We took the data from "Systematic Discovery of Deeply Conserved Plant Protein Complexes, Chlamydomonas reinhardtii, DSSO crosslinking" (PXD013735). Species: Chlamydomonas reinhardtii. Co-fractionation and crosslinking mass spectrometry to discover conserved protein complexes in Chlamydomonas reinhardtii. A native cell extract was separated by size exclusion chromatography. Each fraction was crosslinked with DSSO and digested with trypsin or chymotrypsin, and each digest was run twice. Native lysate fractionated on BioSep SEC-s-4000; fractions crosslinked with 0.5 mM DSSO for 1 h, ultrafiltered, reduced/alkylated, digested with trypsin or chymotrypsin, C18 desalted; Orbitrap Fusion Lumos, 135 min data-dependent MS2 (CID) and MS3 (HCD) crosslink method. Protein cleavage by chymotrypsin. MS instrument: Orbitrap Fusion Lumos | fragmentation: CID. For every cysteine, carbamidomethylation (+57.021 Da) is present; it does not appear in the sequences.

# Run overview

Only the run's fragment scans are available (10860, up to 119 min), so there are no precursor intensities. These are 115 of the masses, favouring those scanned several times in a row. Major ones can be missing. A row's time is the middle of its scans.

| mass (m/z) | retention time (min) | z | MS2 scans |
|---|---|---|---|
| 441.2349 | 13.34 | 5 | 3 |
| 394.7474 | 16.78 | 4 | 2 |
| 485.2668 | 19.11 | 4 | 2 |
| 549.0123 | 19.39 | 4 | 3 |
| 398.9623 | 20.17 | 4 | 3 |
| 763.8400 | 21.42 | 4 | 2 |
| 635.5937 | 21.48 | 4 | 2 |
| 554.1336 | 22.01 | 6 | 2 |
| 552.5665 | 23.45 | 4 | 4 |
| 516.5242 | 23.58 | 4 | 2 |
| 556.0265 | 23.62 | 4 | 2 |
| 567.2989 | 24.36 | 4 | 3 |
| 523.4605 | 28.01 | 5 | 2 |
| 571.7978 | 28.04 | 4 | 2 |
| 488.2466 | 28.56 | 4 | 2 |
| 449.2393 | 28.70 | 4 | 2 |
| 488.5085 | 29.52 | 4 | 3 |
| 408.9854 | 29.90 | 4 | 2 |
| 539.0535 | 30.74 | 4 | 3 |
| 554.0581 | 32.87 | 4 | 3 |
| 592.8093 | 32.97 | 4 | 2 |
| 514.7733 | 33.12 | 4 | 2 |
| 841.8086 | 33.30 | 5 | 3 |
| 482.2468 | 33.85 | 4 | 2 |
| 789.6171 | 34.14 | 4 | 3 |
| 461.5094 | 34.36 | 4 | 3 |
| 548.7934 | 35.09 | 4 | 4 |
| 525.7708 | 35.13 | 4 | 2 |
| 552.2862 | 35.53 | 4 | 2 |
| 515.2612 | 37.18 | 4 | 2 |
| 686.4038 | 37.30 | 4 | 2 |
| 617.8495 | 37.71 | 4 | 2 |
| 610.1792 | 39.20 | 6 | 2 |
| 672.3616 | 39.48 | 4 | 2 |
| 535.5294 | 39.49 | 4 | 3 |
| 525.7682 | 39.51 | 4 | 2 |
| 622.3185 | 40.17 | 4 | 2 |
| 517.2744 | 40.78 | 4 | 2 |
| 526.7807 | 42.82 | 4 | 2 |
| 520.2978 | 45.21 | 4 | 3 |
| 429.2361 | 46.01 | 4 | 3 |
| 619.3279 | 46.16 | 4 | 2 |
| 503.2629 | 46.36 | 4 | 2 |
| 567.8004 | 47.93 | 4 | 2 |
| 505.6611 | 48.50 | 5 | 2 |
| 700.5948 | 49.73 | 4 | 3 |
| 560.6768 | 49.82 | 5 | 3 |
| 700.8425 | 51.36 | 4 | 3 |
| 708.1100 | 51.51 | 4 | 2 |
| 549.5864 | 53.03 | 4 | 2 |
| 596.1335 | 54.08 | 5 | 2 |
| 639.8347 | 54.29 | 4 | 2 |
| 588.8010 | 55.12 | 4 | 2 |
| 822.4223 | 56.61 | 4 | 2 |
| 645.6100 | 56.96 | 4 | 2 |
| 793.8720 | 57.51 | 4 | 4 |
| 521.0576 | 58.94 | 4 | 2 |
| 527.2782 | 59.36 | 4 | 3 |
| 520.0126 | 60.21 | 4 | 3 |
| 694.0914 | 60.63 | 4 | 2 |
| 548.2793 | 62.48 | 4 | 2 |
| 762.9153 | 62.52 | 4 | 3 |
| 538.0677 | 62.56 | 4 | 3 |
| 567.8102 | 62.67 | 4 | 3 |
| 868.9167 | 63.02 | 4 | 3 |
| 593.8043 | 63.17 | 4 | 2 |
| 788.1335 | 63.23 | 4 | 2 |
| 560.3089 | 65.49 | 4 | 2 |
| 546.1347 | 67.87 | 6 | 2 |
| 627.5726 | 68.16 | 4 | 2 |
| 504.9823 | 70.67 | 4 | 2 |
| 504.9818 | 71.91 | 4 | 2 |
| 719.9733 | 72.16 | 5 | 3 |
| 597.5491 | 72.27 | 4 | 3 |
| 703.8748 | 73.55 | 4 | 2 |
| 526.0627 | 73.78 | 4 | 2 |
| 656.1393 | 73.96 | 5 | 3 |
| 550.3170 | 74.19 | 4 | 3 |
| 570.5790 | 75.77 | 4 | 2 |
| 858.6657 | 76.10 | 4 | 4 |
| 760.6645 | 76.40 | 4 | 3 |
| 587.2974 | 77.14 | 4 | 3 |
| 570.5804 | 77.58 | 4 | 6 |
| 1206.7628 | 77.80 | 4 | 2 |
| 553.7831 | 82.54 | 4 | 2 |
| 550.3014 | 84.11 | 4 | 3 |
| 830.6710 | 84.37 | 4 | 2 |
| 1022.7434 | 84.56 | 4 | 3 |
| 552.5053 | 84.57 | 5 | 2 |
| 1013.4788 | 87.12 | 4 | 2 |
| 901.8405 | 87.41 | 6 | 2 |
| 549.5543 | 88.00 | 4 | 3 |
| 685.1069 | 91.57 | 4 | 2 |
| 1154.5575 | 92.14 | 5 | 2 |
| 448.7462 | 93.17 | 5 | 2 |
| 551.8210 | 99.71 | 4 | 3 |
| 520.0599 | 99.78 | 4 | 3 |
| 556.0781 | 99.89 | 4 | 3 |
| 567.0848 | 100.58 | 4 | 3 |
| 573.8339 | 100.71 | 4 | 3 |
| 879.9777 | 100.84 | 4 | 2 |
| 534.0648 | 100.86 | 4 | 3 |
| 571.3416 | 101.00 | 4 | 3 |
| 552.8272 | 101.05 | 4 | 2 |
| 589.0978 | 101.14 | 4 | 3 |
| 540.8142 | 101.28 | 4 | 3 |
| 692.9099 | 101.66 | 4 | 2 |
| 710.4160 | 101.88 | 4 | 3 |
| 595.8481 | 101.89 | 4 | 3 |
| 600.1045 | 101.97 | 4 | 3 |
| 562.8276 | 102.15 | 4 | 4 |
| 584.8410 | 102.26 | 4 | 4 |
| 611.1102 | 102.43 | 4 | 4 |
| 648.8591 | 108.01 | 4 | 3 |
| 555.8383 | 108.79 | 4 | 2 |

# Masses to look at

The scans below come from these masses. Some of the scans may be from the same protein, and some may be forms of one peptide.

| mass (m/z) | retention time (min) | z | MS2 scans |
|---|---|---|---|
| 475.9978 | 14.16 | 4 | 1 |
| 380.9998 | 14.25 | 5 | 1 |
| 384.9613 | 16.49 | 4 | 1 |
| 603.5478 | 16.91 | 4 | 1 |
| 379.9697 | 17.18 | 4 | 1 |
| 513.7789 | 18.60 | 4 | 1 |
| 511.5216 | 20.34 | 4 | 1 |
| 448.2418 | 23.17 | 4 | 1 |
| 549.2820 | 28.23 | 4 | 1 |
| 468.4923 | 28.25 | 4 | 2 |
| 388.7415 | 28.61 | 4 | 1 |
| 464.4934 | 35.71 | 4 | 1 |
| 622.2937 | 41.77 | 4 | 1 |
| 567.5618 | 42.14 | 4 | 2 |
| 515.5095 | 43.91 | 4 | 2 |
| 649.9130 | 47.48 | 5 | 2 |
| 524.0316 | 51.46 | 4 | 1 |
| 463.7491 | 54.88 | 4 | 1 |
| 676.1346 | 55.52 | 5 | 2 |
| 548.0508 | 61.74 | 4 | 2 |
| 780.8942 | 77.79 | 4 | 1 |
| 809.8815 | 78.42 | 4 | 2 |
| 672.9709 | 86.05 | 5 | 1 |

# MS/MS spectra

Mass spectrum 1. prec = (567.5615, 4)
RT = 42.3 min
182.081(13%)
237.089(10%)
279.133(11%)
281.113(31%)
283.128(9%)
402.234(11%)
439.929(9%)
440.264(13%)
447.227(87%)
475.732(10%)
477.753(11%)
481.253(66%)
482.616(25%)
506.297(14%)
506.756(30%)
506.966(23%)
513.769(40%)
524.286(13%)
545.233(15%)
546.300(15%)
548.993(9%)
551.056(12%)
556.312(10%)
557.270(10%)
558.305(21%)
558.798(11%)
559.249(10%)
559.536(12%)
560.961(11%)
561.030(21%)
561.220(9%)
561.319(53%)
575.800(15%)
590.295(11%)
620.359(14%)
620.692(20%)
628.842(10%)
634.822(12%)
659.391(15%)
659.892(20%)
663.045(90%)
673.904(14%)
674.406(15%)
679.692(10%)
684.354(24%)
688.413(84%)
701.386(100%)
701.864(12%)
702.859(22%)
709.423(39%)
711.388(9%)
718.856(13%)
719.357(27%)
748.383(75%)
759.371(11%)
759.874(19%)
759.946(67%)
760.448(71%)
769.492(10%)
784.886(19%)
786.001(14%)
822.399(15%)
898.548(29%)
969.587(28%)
Matched peaks:
| m/z | ion |
|---|---|
| 281.113 | y2 |
| 402.234 | b12+++ |
| 439.929 | b13+++ |
| 440.264 | b13+++ 13C |
| 475.732 | y8++ |
| 482.616 | b14+++ |
| 506.297 | b15+++ |
| 548.993 | b16+++ |
| 620.359 | b18+++ |
| 620.692 | b18+++ 13C |
| 659.391 | b13++ |
| 659.892 | b13++ 13C |
| 663.045 | b19+++ |
| 701.386 | b20+++ |
| 822.399 | y7 |
Suggested sequence: VAAARQRSGLPPIQAKDVQDF
Conf.: moderate, 75%
Protein: Uncharacterized protein (CHLRE_09g387949v5, A8J135), if the peptide is right

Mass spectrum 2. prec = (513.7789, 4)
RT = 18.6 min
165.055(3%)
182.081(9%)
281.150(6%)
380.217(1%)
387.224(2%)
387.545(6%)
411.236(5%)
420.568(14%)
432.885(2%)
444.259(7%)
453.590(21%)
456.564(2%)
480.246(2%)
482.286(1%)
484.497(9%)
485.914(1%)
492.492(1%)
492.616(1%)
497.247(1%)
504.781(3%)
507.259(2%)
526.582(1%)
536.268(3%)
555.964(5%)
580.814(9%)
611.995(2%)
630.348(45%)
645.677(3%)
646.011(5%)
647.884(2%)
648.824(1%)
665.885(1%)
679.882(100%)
Matched peaks:
| m/z | ion |
|---|---|
| 387.224 | y4 |
| 432.885 | b15+++ |
| 456.564 | b16+++ |
| 480.246 | b17+++ |
| 482.286 | y11-H2O++ |
| 536.268 | b12++ |
| 555.964 | b19+++ |
| 611.995 | b21+++ |
| 645.677 | b22+++ |
| 646.011 | b22+++ 13C |
| 648.824 | b15++ |
Suggested sequence: RRTPSGGSGSGAPGAAAKVPATV
Conf.: moderate, 75%
Protein: Cytochrome P450 (CHLRE_01g027550v5, A0A2K3E6G3), if the peptide is right

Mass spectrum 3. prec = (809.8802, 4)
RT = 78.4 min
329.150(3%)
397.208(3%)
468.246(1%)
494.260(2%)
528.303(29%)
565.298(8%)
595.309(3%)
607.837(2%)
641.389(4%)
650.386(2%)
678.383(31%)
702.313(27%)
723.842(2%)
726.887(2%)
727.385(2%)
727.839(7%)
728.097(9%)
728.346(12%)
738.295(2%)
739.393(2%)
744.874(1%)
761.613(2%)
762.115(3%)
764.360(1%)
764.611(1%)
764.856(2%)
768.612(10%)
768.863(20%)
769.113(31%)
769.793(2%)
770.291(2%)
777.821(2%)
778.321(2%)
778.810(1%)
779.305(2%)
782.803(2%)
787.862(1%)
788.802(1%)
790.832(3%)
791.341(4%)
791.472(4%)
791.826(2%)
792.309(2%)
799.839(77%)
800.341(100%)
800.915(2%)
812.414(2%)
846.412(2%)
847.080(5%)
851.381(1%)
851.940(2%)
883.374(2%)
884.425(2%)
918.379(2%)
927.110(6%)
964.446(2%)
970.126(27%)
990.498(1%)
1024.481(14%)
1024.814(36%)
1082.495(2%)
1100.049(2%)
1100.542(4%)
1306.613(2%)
Matched peaks:
| m/z | ion |
|---|---|
| 329.150 | y2 |
| 397.208 | b4 |
| 846.412 | b22+++ |
| 851.940 | b15++ |
| 884.425 | b23+++ |
| 927.110 | b24+++ |
| 970.126 | b25+++ |
| 1024.481 | b26+++ |
| 1024.814 | b26+++ 13C |
Suggested sequence: GELPEHIRINDTDVIFEGEDKENQEYF
Conf.: high, 90%
Protein: Uncharacterized protein (CHLRE_02g103550v5, A8I4H4)

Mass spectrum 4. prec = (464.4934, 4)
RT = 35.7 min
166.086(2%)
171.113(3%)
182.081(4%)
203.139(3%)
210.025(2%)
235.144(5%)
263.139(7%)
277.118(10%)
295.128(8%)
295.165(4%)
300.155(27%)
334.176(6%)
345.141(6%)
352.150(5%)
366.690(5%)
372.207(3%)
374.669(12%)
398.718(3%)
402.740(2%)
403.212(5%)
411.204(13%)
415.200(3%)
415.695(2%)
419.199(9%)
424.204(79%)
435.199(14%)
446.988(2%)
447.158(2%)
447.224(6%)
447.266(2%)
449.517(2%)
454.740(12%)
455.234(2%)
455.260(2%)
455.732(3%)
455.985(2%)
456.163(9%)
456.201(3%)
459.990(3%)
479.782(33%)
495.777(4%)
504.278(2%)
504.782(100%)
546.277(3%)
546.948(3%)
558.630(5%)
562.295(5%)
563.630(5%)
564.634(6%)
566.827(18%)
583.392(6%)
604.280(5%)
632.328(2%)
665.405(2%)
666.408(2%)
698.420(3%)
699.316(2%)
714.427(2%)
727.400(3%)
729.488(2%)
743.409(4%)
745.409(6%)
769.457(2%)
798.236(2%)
Matched peaks:
| m/z | ion |
|---|---|
| 182.081 | y1 |
| 345.141 | y2 |
| 366.690 | y5++ |
| 415.200 | y6-H2O++ |
| 415.695 | y6-NH3++ |
| 424.204 | y6++ |
| 447.266 | b7++ |
| 459.990 | precursor-H2O++++ |
| 495.777 | b8-H2O++ |
| 504.278 | b12+++ |
| 504.782 | b8++ |
| 558.630 | b13+++ |
| 562.295 | b9++ |
| 604.280 | y4 |
Suggested sequence: QERIRIPDDKMKYY
Conf.: high, 90%
Protein: Geranylgeranyl diphosphate reductase, chloroplastic (CHLRE_01g050950v5, A8HNE8)

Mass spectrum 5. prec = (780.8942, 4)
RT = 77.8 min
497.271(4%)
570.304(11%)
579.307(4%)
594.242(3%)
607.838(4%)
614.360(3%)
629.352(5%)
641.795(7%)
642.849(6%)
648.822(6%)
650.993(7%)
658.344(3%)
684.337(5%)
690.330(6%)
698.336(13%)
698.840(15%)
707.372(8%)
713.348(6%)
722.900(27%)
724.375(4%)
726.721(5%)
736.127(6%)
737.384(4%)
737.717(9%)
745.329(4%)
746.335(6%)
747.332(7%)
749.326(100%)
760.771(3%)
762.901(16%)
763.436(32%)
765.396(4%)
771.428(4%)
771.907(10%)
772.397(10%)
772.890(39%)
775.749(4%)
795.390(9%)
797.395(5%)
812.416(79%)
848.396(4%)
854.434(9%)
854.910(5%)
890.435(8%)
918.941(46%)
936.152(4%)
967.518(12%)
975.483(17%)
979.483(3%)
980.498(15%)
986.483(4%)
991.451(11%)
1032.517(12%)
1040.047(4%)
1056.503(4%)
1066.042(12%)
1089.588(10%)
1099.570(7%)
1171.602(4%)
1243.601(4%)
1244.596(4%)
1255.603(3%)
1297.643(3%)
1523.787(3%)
Matched peaks:
| m/z | ion |
|---|---|
| 642.849 | b12++ |
| 775.749 | b23+++ |
| 797.395 | y15++ |
| 854.910 | y16++ |
| 890.435 | y17++ |
| 918.941 | y18++ |
| 975.483 | y19++ |
| 980.498 | b29+++ |
| 1171.602 | b11 |
Suggested sequence: GKPATLEVDM[Oxidation]IIGADGANSRIAKEIDAGEY
Conf.: low, 55%
Protein: Geranylgeranyl diphosphate reductase, chloroplastic (CHLRE_01g050950v5, A8HNE8), if the peptide is right

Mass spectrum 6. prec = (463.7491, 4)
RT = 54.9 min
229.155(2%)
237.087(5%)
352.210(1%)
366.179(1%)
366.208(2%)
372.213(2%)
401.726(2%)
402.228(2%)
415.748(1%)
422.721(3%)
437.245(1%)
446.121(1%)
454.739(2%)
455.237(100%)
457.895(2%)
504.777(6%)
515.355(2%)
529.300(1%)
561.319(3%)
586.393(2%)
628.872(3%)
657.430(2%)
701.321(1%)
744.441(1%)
Matched peaks:
| m/z | ion |
|---|---|
| 366.179 | b6++ |
| 366.208 | y6-H2O++ |
| 422.721 | b7++ |
| 504.777 | y9++ |
| 561.319 | y10++ |
Suggested sequence: RM[Oxidation]ALDQISATAKEVRF
Conf.: low, 60%
Lower-ranked matches: LDTPWPKAVLRLPGCE - very low, 10%
Protein: Uncharacterized protein (CHLRE_07g335750v5, A8JCJ2), if the peptide is right

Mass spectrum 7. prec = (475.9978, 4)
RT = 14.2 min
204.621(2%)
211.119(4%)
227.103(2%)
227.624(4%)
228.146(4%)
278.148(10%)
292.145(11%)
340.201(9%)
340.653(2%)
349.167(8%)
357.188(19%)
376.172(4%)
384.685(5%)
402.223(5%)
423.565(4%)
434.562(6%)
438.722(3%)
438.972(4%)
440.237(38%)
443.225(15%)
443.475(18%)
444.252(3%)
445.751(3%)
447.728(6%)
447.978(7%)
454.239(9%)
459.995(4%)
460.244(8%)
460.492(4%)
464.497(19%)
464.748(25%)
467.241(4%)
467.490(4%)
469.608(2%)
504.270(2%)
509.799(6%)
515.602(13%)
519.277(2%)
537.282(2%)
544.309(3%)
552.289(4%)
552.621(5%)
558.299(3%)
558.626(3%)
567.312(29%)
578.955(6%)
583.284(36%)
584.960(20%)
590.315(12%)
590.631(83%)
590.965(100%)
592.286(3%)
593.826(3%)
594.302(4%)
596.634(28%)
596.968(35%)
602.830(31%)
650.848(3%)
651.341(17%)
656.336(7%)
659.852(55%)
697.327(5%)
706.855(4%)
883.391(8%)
Matched peaks:
| m/z | ion |
|---|---|
| 211.119 | b2-NH3 |
| 227.103 | int. EP |
| 227.624 | b4++ |
| 228.146 | b2 |
| 292.145 | b5++ |
| 340.201 | y10+++ |
| 340.653 | b6-NH3++ |
| 349.167 | b6++ |
| 357.188 | b3 |
| 376.172 | b7-NH3++ |
| 384.685 | b7++ |
| 402.223 | y12+++ |
| 440.237 | y13+++ |
| 445.751 | y9++ |
| 454.239 | b4 |
| 504.270 | b14+++ |
| 509.799 | y10++ |
| 515.602 | y15+++ |
| 519.277 | y5 |
| 552.289 | b16+++ |
| 552.621 | b16+++ 13C |
| 567.312 | y11++ |
| 583.284 | b5 |
| 590.315 | y6 |
| 590.631 | b17+++ |
| 590.965 | b17+++ 13C |
| 592.286 | b11++ |
| 593.826 | y12-H2O++ |
| 602.830 | y12++ |
| 650.848 | y13-H2O++ |
| 651.341 | y13-NH3++ |
| 656.336 | b12++ |
| 659.852 | y13++ |
| 697.327 | b6 |
| 883.391 | b8 |
Suggested sequence: AREPENADKTAKAKGSDL
Conf.: very high, 99%
Protein: Uncharacterized protein (CHLRE_13g568900v5, A8HS59)

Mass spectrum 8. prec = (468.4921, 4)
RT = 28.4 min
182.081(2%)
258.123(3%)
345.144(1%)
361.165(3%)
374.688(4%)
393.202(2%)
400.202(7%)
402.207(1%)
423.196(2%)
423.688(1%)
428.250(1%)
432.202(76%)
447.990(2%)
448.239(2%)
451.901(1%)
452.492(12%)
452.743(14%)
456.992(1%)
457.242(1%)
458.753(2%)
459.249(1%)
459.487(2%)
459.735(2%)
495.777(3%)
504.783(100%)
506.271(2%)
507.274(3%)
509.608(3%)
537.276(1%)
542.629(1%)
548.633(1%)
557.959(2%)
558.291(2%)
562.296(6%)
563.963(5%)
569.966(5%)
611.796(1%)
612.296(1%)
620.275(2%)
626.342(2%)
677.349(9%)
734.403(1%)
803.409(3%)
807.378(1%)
Relative to scan 4, the neutral mass is about 15.99 Da heavier. Recurring here: that scan's b8++, b9++, y1 and y2. Shifted by that mass, divided by the ion's charge: that scan's b12+++ to 509.608, b13+++ to 563.963, y4 to 620.275, y5++ to 374.688, y6++ to 432.202.
Matched peaks:
| m/z | ion |
|---|---|
| 182.081 | y1 |
| 345.144 | y2 |
| 374.688 | y5++ |
| 400.202 | y6-CH4SO++ |
| 423.196 | y6-H2O++ |
| 423.688 | y6-NH3++ |
| 432.202 | y6++ |
| 452.492 | precursor-CH4SO++++ |
| 452.743 | precursor-CH4SO++++ 13C |
| 495.777 | b8-H2O++ |
| 504.783 | b8++ |
| 509.608 | b12+++ |
| 562.296 | b9++ |
| 563.963 | b13+++ |
| 620.275 | y4 |
| 626.342 | b10++ |
Suggested sequence: QERIRIPDDKM[Oxidation]KYY
Conf.: high, 90%
Protein: Geranylgeranyl diphosphate reductase, chloroplastic (CHLRE_01g050950v5, A8HNE8)

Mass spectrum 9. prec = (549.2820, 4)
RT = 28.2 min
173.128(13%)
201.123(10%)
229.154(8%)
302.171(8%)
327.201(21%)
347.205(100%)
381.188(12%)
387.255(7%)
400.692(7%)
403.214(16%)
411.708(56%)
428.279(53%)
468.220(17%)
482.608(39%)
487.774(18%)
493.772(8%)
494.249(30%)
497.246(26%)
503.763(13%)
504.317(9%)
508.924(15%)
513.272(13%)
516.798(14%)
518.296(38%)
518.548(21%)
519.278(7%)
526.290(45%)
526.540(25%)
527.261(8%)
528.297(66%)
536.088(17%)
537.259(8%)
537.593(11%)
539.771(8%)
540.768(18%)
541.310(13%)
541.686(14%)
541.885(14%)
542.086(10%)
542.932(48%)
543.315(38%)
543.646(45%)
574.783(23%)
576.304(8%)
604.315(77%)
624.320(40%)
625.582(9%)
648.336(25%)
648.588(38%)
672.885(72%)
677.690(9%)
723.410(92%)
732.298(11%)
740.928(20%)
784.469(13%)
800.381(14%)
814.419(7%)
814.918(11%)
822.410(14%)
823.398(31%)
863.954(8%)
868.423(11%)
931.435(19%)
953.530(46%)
Matched peaks: -
Suggested sequence: unassigned

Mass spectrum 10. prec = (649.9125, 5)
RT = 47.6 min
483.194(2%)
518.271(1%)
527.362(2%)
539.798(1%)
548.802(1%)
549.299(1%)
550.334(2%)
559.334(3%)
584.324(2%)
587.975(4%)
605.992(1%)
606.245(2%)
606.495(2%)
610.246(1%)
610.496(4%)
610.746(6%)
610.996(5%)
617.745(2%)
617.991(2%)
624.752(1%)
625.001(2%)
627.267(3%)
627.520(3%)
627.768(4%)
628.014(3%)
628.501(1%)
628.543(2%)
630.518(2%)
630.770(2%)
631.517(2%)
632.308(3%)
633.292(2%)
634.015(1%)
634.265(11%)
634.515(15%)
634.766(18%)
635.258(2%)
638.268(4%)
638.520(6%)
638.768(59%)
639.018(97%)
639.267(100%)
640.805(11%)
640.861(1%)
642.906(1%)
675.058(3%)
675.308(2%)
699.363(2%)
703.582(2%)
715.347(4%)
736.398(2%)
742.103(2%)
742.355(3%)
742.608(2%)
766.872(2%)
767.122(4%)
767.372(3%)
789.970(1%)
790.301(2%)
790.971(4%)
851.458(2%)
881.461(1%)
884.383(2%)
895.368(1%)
Matched peaks:
| m/z | ion |
|---|---|
| 550.334 | y4 |
| 736.398 | y6 |
Suggested sequence: AAKSGRM[Oxidation]AAEAIVEGSANGTKM[Oxidation]CGEDAIRVY
Conf.: low, 60%
Lower-ranked matches: VFQEYMKDMERREKEDKEREREER - very low, 15%
Protein: Geranylgeranyl diphosphate reductase, chloroplastic (CHLRE_01g050950v5, A8HNE8), if the peptide is right

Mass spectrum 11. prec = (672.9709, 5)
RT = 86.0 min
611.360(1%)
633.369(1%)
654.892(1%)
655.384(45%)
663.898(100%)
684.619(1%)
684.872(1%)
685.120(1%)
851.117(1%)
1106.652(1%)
Matched peaks: -
Suggested sequence: unidentified

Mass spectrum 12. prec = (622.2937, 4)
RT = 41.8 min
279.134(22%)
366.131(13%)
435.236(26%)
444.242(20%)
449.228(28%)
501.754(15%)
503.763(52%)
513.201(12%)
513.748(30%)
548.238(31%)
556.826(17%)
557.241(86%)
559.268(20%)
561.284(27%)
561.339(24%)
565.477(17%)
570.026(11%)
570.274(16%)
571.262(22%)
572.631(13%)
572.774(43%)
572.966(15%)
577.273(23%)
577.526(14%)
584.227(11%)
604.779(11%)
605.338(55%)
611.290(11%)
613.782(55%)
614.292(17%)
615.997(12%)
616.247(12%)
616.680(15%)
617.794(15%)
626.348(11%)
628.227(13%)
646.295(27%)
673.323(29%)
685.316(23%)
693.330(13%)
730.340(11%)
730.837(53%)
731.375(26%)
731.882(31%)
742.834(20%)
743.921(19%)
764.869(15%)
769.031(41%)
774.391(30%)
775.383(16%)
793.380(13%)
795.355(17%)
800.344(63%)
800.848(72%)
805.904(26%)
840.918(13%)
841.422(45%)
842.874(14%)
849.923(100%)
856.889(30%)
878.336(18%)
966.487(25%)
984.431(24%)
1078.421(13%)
Matched peaks:
| m/z | ion |
|---|---|
| 435.236 | b7-H2O++ |
| 444.242 | b7++ |
| 449.228 | y7++ |
| 501.754 | b8++ |
| 513.748 | y8++ |
| 559.268 | b9++ |
| 571.262 | y9++ |
| 614.292 | y15+++ |
| 617.794 | precursor-H2O++++ |
| 646.295 | b5 |
| 673.323 | b11++ |
| 685.316 | y11++ |
| 730.837 | b12++ |
| 742.834 | y12++ |
| 769.031 | b19+++ |
| 774.391 | b6 |
| 795.355 | b13++ |
| 800.344 | y13++ |
| 800.848 | y13++ 13C |
| 856.889 | y14++ |
Suggested sequence: RCLTDKIDDIDDEACKKEVY
Conf.: high, 90%
Protein: Golgi apparatus protein 1 (CHLRE_12g512000v5, A0A2K3D2H8)

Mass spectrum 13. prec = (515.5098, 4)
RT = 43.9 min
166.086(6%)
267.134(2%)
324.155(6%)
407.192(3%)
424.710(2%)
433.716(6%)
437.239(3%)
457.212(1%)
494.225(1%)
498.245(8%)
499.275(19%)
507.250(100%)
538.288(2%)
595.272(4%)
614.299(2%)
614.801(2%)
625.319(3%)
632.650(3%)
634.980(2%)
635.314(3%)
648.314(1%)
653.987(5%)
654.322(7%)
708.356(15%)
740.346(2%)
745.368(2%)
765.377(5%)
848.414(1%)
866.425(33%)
Matched peaks:
| m/z | ion |
|---|---|
| 457.212 | y3 |
| 614.299 | y10++ |
| 614.801 | y10++ 13C |
| 634.980 | y15+++ |
| 635.314 | y15+++ 13C |
| 653.987 | y16+++ |
| 654.322 | y16+++ 13C |
| 745.368 | b13++ |
| 866.425 | b15-H2O++ |
Suggested sequence: VGLRDYQDEKADVIM[Oxidation]KY
Conf.: high, 90%
Protein: Uncharacterized protein (CHLRE_02g103550v5, A8I4H4)

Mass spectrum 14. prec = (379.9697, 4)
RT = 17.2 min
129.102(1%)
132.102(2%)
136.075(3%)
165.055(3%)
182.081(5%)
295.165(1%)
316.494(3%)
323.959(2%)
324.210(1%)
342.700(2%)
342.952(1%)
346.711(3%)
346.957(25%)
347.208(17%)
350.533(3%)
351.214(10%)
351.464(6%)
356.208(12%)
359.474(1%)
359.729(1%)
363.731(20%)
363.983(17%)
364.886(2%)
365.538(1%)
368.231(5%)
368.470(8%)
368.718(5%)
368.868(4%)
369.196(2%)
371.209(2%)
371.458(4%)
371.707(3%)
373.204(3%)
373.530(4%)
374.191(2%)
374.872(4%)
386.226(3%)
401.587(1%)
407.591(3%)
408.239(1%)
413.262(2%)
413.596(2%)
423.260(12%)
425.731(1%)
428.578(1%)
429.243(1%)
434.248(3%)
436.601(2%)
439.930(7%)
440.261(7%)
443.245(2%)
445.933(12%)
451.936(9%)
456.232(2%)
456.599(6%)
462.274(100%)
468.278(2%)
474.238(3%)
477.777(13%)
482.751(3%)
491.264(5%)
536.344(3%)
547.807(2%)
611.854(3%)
Matched peaks:
| m/z | ion |
|---|---|
| 136.075 | imm Y |
| 182.081 | y1 |
| 295.165 | y2 |
| 351.214 | y11++++ |
| 351.464 | y11++++ 13C |
| 365.538 | b9+++ |
| 408.239 | b10+++ |
| 423.260 | y3 |
| 425.731 | b7-NH3++ |
| 434.248 | b7++ |
| 445.933 | b11+++ |
| 482.751 | b8-NH3++ |
| 491.264 | b8++ |
| 536.344 | y4 |
| 547.807 | b9++ |
| 611.854 | b10++ |
Suggested sequence: DQRKKPNNIKLY
Conf.: high, 90%
Protein: Histidine kinase/HSP90-like ATPase domain-containing protein (CHLRE_09g386750v5, A8J1U1)

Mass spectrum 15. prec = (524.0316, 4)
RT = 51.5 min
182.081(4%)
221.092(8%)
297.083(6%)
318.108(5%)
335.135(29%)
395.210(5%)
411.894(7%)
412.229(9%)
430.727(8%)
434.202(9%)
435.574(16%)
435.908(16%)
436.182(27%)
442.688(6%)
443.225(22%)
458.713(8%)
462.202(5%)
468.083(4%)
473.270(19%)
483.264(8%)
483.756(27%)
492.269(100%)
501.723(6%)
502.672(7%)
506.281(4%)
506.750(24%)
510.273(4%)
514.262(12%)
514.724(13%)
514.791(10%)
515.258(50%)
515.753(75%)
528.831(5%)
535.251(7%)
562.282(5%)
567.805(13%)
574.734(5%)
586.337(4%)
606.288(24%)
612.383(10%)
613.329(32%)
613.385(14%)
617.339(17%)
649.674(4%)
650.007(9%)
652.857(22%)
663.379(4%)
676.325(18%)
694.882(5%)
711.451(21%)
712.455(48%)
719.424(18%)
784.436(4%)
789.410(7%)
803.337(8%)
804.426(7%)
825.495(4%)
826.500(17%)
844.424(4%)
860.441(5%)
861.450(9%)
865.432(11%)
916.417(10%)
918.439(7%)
Matched peaks:
| m/z | ion |
|---|---|
| 395.210 | y8++ |
| 411.894 | b11+++ |
| 412.229 | b11+++ 13C |
| 430.727 | y9++ |
| 435.574 | b12+++ |
| 435.908 | b12+++ 13C |
| 473.270 | b13+++ |
| 562.282 | y6 |
| 567.805 | b10++ |
| 617.339 | b11++ |
| 649.674 | b19+++ |
| 650.007 | b19+++ 13C |
| 652.857 | b12++ |
| 676.325 | y7 |
| 789.410 | y8 |
| 860.441 | y9 |
Suggested sequence: HGRQNTLLDVVAINDSGGVK
Conf.: high, 90%
Protein: Glyceraldehyde-3-phosphate dehydrogenase A, chloroplastic (GAPA, P50362)

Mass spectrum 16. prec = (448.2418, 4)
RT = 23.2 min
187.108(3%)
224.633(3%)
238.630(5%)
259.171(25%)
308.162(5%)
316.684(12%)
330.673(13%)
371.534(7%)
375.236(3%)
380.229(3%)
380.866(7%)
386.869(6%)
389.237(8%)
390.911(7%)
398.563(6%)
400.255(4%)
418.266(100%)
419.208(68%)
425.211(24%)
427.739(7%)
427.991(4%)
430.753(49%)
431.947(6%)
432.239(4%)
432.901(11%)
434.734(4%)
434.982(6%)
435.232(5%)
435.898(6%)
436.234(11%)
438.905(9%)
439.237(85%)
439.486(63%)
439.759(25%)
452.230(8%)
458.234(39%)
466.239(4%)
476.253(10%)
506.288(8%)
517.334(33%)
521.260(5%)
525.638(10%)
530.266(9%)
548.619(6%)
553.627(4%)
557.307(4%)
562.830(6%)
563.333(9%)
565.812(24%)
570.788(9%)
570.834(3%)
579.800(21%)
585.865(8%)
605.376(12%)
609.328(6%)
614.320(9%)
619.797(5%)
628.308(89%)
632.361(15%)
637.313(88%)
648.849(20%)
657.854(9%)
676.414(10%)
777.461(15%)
Matched peaks:
| m/z | ion |
|---|---|
| 238.630 | b4++ |
| 259.171 | y5++ |
| 316.684 | y6++ |
| 330.673 | b6++ |
| 386.869 | b10+++ |
| 400.255 | y4-H2O |
| 418.266 | y4 |
| 425.211 | b11+++ |
| 432.239 | precursor-CH4SO++++ |
| 438.905 | y12+++ |
| 458.234 | b12+++ |
| 476.253 | b4 |
| 517.334 | y5 |
| 521.260 | b9-H2O++ |
| 530.266 | b9++ |
| 553.627 | b15+++ |
| 565.812 | y10++ |
| 579.800 | b10++ |
| 609.328 | y11++ |
| 628.308 | b11-H2O++ |
| 632.361 | y6 |
| 637.313 | b11++ |
| 648.849 | y12-H2O++ |
| 657.854 | y12++ |
Suggested sequence: KM[Oxidation]ISPSNREVDVGKTL
Conf.: very high, 99%
Protein: Geranylgeranyl diphosphate reductase, chloroplastic (CHLRE_01g050950v5, A8HNE8)

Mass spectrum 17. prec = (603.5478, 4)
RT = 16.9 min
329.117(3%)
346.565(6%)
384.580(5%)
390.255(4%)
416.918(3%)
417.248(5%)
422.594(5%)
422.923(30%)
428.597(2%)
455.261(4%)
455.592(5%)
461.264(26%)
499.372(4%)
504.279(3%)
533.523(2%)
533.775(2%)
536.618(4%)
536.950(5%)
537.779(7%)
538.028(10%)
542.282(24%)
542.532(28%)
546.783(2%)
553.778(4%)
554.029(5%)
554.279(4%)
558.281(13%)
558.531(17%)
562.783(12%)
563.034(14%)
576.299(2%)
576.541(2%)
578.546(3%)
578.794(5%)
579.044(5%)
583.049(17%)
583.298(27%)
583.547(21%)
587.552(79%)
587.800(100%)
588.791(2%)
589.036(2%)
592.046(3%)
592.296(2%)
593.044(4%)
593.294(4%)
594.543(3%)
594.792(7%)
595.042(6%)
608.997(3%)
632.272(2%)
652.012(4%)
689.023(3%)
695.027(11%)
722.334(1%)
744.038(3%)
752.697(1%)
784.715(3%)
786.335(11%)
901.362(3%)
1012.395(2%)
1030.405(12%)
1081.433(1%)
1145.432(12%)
Matched peaks:
| m/z | ion |
|---|---|
| 329.117 | y2 |
| 346.565 | b8+++ |
| 384.580 | b9+++ |
| 422.923 | b10+++ |
| 461.264 | b11+++ |
| 504.279 | b12+++ |
| 542.282 | int. RRND |
| 587.552 | precursor-CH4SO++++ |
| 587.800 | precursor-CH4SO++++ 13C |
| 608.997 | b15+++ |
| 652.012 | b16+++ |
| 695.027 | b17+++ |
| 722.334 | y6-CH4SO |
| 744.038 | b18+++ |
| 786.335 | y6 |
| 901.362 | y7 |
| 1012.395 | y8-H2O |
| 1030.405 | y8 |
| 1081.433 | y9-CH4SO |
| 1145.432 | y9 |
Suggested sequence: RIVISRRRNDDEDAKEEM[Oxidation]Y
Conf.: very high, 99%
Protein: Large ribosomal subunit protein eL31 (RPL31, P45841)

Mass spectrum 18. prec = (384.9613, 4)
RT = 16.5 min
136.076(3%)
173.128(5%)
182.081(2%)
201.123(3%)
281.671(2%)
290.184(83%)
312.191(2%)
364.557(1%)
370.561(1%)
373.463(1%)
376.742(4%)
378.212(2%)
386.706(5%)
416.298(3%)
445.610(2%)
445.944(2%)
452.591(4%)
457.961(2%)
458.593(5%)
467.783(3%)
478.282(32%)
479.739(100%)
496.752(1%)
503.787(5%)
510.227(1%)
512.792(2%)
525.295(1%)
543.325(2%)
Matched peaks:
| m/z | ion |
|---|---|
| 136.076 | imm Y |
| 182.081 | y1 |
| 281.671 | y4-NH3++ |
| 290.184 | y4++ |
| 386.706 | b7++ |
| 452.591 | b12+++ |
| 479.739 | b9++ |
Suggested sequence: ARRSVSDADIRKY
Conf.: high, 85%
Protein: Uncharacterized protein (CHLRE_06g269950v5, A8HW56)

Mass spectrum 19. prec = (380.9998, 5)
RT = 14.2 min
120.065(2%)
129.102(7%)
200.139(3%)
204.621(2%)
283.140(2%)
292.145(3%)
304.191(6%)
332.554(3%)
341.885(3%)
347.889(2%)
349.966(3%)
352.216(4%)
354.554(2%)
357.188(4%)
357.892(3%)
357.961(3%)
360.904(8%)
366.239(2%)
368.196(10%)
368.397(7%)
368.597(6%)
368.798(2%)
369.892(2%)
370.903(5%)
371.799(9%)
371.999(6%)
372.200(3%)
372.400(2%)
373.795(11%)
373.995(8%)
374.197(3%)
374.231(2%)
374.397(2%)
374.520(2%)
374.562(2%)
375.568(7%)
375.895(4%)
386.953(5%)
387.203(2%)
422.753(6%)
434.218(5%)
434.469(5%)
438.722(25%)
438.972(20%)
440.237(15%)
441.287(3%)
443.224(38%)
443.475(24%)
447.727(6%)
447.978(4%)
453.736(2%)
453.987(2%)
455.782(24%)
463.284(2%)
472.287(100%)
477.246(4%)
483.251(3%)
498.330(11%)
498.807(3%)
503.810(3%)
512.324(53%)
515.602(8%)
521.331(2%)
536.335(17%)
The same neutral mass and time as scan 7, whose b3, b5++, y13+++ and y15+++ recur. So it is probably the same peptide, although on its own this scan gives no match.
Matched peaks: -
Suggested sequence: not identified

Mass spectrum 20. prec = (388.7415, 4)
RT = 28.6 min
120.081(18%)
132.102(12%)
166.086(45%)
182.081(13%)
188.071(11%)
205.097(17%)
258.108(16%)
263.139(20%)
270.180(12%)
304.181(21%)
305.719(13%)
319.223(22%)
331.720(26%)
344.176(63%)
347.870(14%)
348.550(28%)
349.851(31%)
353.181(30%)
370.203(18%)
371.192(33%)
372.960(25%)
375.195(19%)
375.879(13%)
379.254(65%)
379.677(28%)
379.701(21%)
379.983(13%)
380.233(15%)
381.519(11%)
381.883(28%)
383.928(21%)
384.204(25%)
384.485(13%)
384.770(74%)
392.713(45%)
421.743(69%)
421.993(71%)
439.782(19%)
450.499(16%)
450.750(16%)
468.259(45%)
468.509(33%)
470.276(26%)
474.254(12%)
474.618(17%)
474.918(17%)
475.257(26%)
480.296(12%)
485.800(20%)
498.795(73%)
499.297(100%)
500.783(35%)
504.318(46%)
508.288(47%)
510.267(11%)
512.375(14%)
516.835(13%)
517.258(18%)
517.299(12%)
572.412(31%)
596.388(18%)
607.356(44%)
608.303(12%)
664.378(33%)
Matched peaks:
| m/z | ion |
|---|---|
| 132.102 | y1 |
| 384.204 | b7-NH3++ |
| 384.485 | precursor-NH3++++ |
| 384.770 | y7++ |
| 392.713 | b7++ |
| 485.800 | y9++ |
| 572.412 | y5 |
Suggested sequence: KKPDLSDPVLKAKL
Conf.: very low, 30%
Protein: Cytochrome b6-f complex subunit 4 (petD, P23230), if the peptide is right

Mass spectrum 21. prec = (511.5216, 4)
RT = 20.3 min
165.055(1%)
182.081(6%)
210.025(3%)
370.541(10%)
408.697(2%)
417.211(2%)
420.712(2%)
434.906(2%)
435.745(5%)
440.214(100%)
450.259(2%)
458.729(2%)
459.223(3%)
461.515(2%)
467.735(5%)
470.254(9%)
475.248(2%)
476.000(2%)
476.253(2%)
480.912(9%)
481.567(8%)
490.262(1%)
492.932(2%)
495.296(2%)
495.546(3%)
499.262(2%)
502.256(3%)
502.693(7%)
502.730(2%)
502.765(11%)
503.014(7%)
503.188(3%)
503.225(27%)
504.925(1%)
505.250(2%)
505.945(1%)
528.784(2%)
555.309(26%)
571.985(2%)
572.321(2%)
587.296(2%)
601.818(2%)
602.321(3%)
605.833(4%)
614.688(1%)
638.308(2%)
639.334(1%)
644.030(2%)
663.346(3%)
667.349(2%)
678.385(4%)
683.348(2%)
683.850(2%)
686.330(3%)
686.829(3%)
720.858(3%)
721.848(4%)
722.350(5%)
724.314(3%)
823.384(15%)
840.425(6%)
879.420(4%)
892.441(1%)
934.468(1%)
Matched peaks:
| m/z | ion |
|---|---|
| 370.541 | y10+++ |
| 408.697 | b7-NH3++ |
| 417.211 | b7++ |
| 435.745 | y7++ |
| 458.729 | b8-H2O++ |
| 459.223 | b8-NH3++ |
| 467.735 | b8++ |
| 480.912 | y13+++ |
| 555.309 | y10++ |
| 587.296 | b11++ |
| 605.833 | y11++ |
| 663.346 | y12++ |
| 720.858 | y13++ |
| 934.468 | b8 |
Suggested sequence: KKAFQDDTPAAPPPKREF
Conf.: high, 90%
Protein: Cytochrome b6-f complex subunit petO, chloroplastic (PETO, Q9LLC6)

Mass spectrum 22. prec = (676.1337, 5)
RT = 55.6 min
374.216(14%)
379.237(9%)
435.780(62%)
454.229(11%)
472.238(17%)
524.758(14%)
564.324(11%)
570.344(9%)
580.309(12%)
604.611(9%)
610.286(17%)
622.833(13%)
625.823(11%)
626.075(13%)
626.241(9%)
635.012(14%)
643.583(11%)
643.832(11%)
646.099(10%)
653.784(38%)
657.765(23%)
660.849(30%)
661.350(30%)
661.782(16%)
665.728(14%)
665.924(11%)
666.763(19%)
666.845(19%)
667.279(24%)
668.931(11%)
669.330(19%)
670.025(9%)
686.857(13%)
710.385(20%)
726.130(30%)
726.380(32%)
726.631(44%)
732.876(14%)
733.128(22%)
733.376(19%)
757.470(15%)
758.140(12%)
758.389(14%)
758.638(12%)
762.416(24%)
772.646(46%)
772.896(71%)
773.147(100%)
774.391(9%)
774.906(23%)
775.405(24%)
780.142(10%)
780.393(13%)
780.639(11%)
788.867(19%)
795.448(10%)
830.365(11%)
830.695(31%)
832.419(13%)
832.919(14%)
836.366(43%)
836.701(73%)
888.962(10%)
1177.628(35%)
Matched peaks:
| m/z | ion |
|---|---|
| 379.237 | y7++ |
| 435.780 | y8++ |
| 610.286 | b15+++ |
| 660.849 | y12++ |
| 661.350 | y12++ 13C |
| 710.385 | y13++ |
| 757.470 | y7 |
| 774.906 | y14++ |
| 775.405 | y14++ 13C |
| 832.419 | y15++ |
| 832.919 | y15++ 13C |
| 836.366 | b21+++ |
| 836.701 | b21+++ 13C |
| 888.962 | y16++ |
Suggested sequence: CEGEPIKREDEEKLDEVGYDDIGGVRKQL
Conf.: high, 90%
Protein: Uncharacterized protein (CHLRE_06g269950v5, A8HW56)

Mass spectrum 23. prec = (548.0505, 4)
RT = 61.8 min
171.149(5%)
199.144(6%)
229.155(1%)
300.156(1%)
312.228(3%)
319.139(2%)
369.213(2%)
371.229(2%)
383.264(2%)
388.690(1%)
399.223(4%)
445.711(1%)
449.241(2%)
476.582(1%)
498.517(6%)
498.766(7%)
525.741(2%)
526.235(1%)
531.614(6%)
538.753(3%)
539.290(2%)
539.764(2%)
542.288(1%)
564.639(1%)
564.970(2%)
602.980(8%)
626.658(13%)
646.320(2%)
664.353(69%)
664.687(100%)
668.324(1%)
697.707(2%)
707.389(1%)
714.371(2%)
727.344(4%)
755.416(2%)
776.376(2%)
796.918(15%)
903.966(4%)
Matched peaks:
| m/z | ion |
|---|---|
| 171.149 | a2 |
| 199.144 | b2 |
| 300.156 | int. LAD |
| 312.228 | b3 |
| 383.264 | b4 |
| 399.223 | int. VLAD |
| 498.517 | y19++++ |
| 498.766 | y19++++ 13C |
| 531.614 | y15+++ |
| 564.639 | y16+++ |
| 564.970 | y16+++ 13C |
| 602.980 | y17+++ |
| 626.658 | y18+++ |
| 664.353 | y19+++ |
| 664.687 | y19+++ 13C |
| 796.918 | y15++ |
| 903.966 | y17++ |
Suggested sequence: VVLADVPGVDVHDEAAVKDKL
Conf.: high, 90%
Protein: Uncharacterized protein (CHLRE_12g558600v5, A0A2K3D5P3)

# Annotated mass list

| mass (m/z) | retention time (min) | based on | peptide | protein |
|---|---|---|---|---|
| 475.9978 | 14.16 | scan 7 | AREPENADKTAKAKGSDL | Uncharacterized protein (A8HS59) |
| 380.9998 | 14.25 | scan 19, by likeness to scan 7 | AREPENADKTAKAKGSDL | Uncharacterized protein (A8HS59) |
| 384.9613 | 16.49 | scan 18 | ARRSVSDADIRKY | Uncharacterized protein (A8HW56) |
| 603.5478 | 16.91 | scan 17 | RIVISRRRNDDEDAKEEM[Oxidation]Y | RPL31 |
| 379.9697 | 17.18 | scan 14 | DQRKKPNNIKLY | Histidine kinase/HSP90-like ATPase domain-containing protein (A8J1U1) |
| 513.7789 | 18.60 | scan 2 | RRTPSGGSGSGAPGAAAKVPATV (uncertain) | Cytochrome P450 (A0A2K3E6G3), if the peptide is right |
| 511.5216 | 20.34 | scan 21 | KKAFQDDTPAAPPPKREF | PETO |
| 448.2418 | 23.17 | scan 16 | KM[Oxidation]ISPSNREVDVGKTL | Geranylgeranyl diphosphate reductase, chloroplastic (A8HNE8) |
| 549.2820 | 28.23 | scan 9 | unknown | - |
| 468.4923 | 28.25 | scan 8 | QERIRIPDDKM[Oxidation]KYY | Geranylgeranyl diphosphate reductase, chloroplastic (A8HNE8) |
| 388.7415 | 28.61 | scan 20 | KKPDLSDPVLKAKL (only a guess) | petD, if the peptide is right |
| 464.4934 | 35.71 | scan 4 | QERIRIPDDKMKYY | Geranylgeranyl diphosphate reductase, chloroplastic (A8HNE8) |
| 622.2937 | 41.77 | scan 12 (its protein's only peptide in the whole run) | RCLTDKIDDIDDEACKKEVY | Golgi apparatus protein 1 (A0A2K3D2H8) (rests on one peptide) |
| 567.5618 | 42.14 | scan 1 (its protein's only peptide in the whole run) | VAAARQRSGLPPIQAKDVQDF (uncertain) | Uncharacterized protein (A8J135), if the peptide is right (rests on one peptide) |
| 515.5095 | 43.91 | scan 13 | VGLRDYQDEKADVIM[Oxidation]KY | Uncharacterized protein (A8I4H4) |
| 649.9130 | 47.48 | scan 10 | AAKSGRM[Oxidation]AAEAIVEGSANGTKM[Oxidation]CGEDAIRVY (uncertain) | Geranylgeranyl diphosphate reductase, chloroplastic (A8HNE8), if the peptide is right |
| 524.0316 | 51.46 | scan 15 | HGRQNTLLDVVAINDSGGVK | GAPA |
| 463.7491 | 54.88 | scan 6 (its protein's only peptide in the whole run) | RM[Oxidation]ALDQISATAKEVRF (uncertain) | Uncharacterized protein (A8JCJ2), if the peptide is right (rests on one peptide) |
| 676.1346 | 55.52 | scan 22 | CEGEPIKREDEEKLDEVGYDDIGGVRKQL | Uncharacterized protein (A8HW56) |
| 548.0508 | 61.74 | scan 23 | VVLADVPGVDVHDEAAVKDKL | Uncharacterized protein (A0A2K3D5P3) |
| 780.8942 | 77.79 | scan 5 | GKPATLEVDM[Oxidation]IIGADGANSRIAKEIDAGEY (uncertain) | Geranylgeranyl diphosphate reductase, chloroplastic (A8HNE8), if the peptide is right |
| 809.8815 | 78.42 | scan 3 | GELPEHIRINDTDVIFEGEDKENQEYF | Uncharacterized protein (A8I4H4) |
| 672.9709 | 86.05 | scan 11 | unknown | - |

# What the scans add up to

- Scans 3 and 13: 2 peptides of Uncharacterized protein (CHLRE_02g103550v5, A8I4H4). These scans cover residues 79-95 and 107-133 of its 141 residues.
- Scans 4, 8 and 16: 2 peptides of Geranylgeranyl diphosphate reductase, chloroplastic (CHLRE_01g050950v5, A8HNE8). These scans cover residues 145-160 and 256-269 of its 504 residues. Scans 5 and 10 may belong here too.
- Scans 18 and 22: 2 peptides of Uncharacterized protein (CHLRE_06g269950v5, A8HW56). These scans cover residues 192-220 and 750-762 of its 817 residues.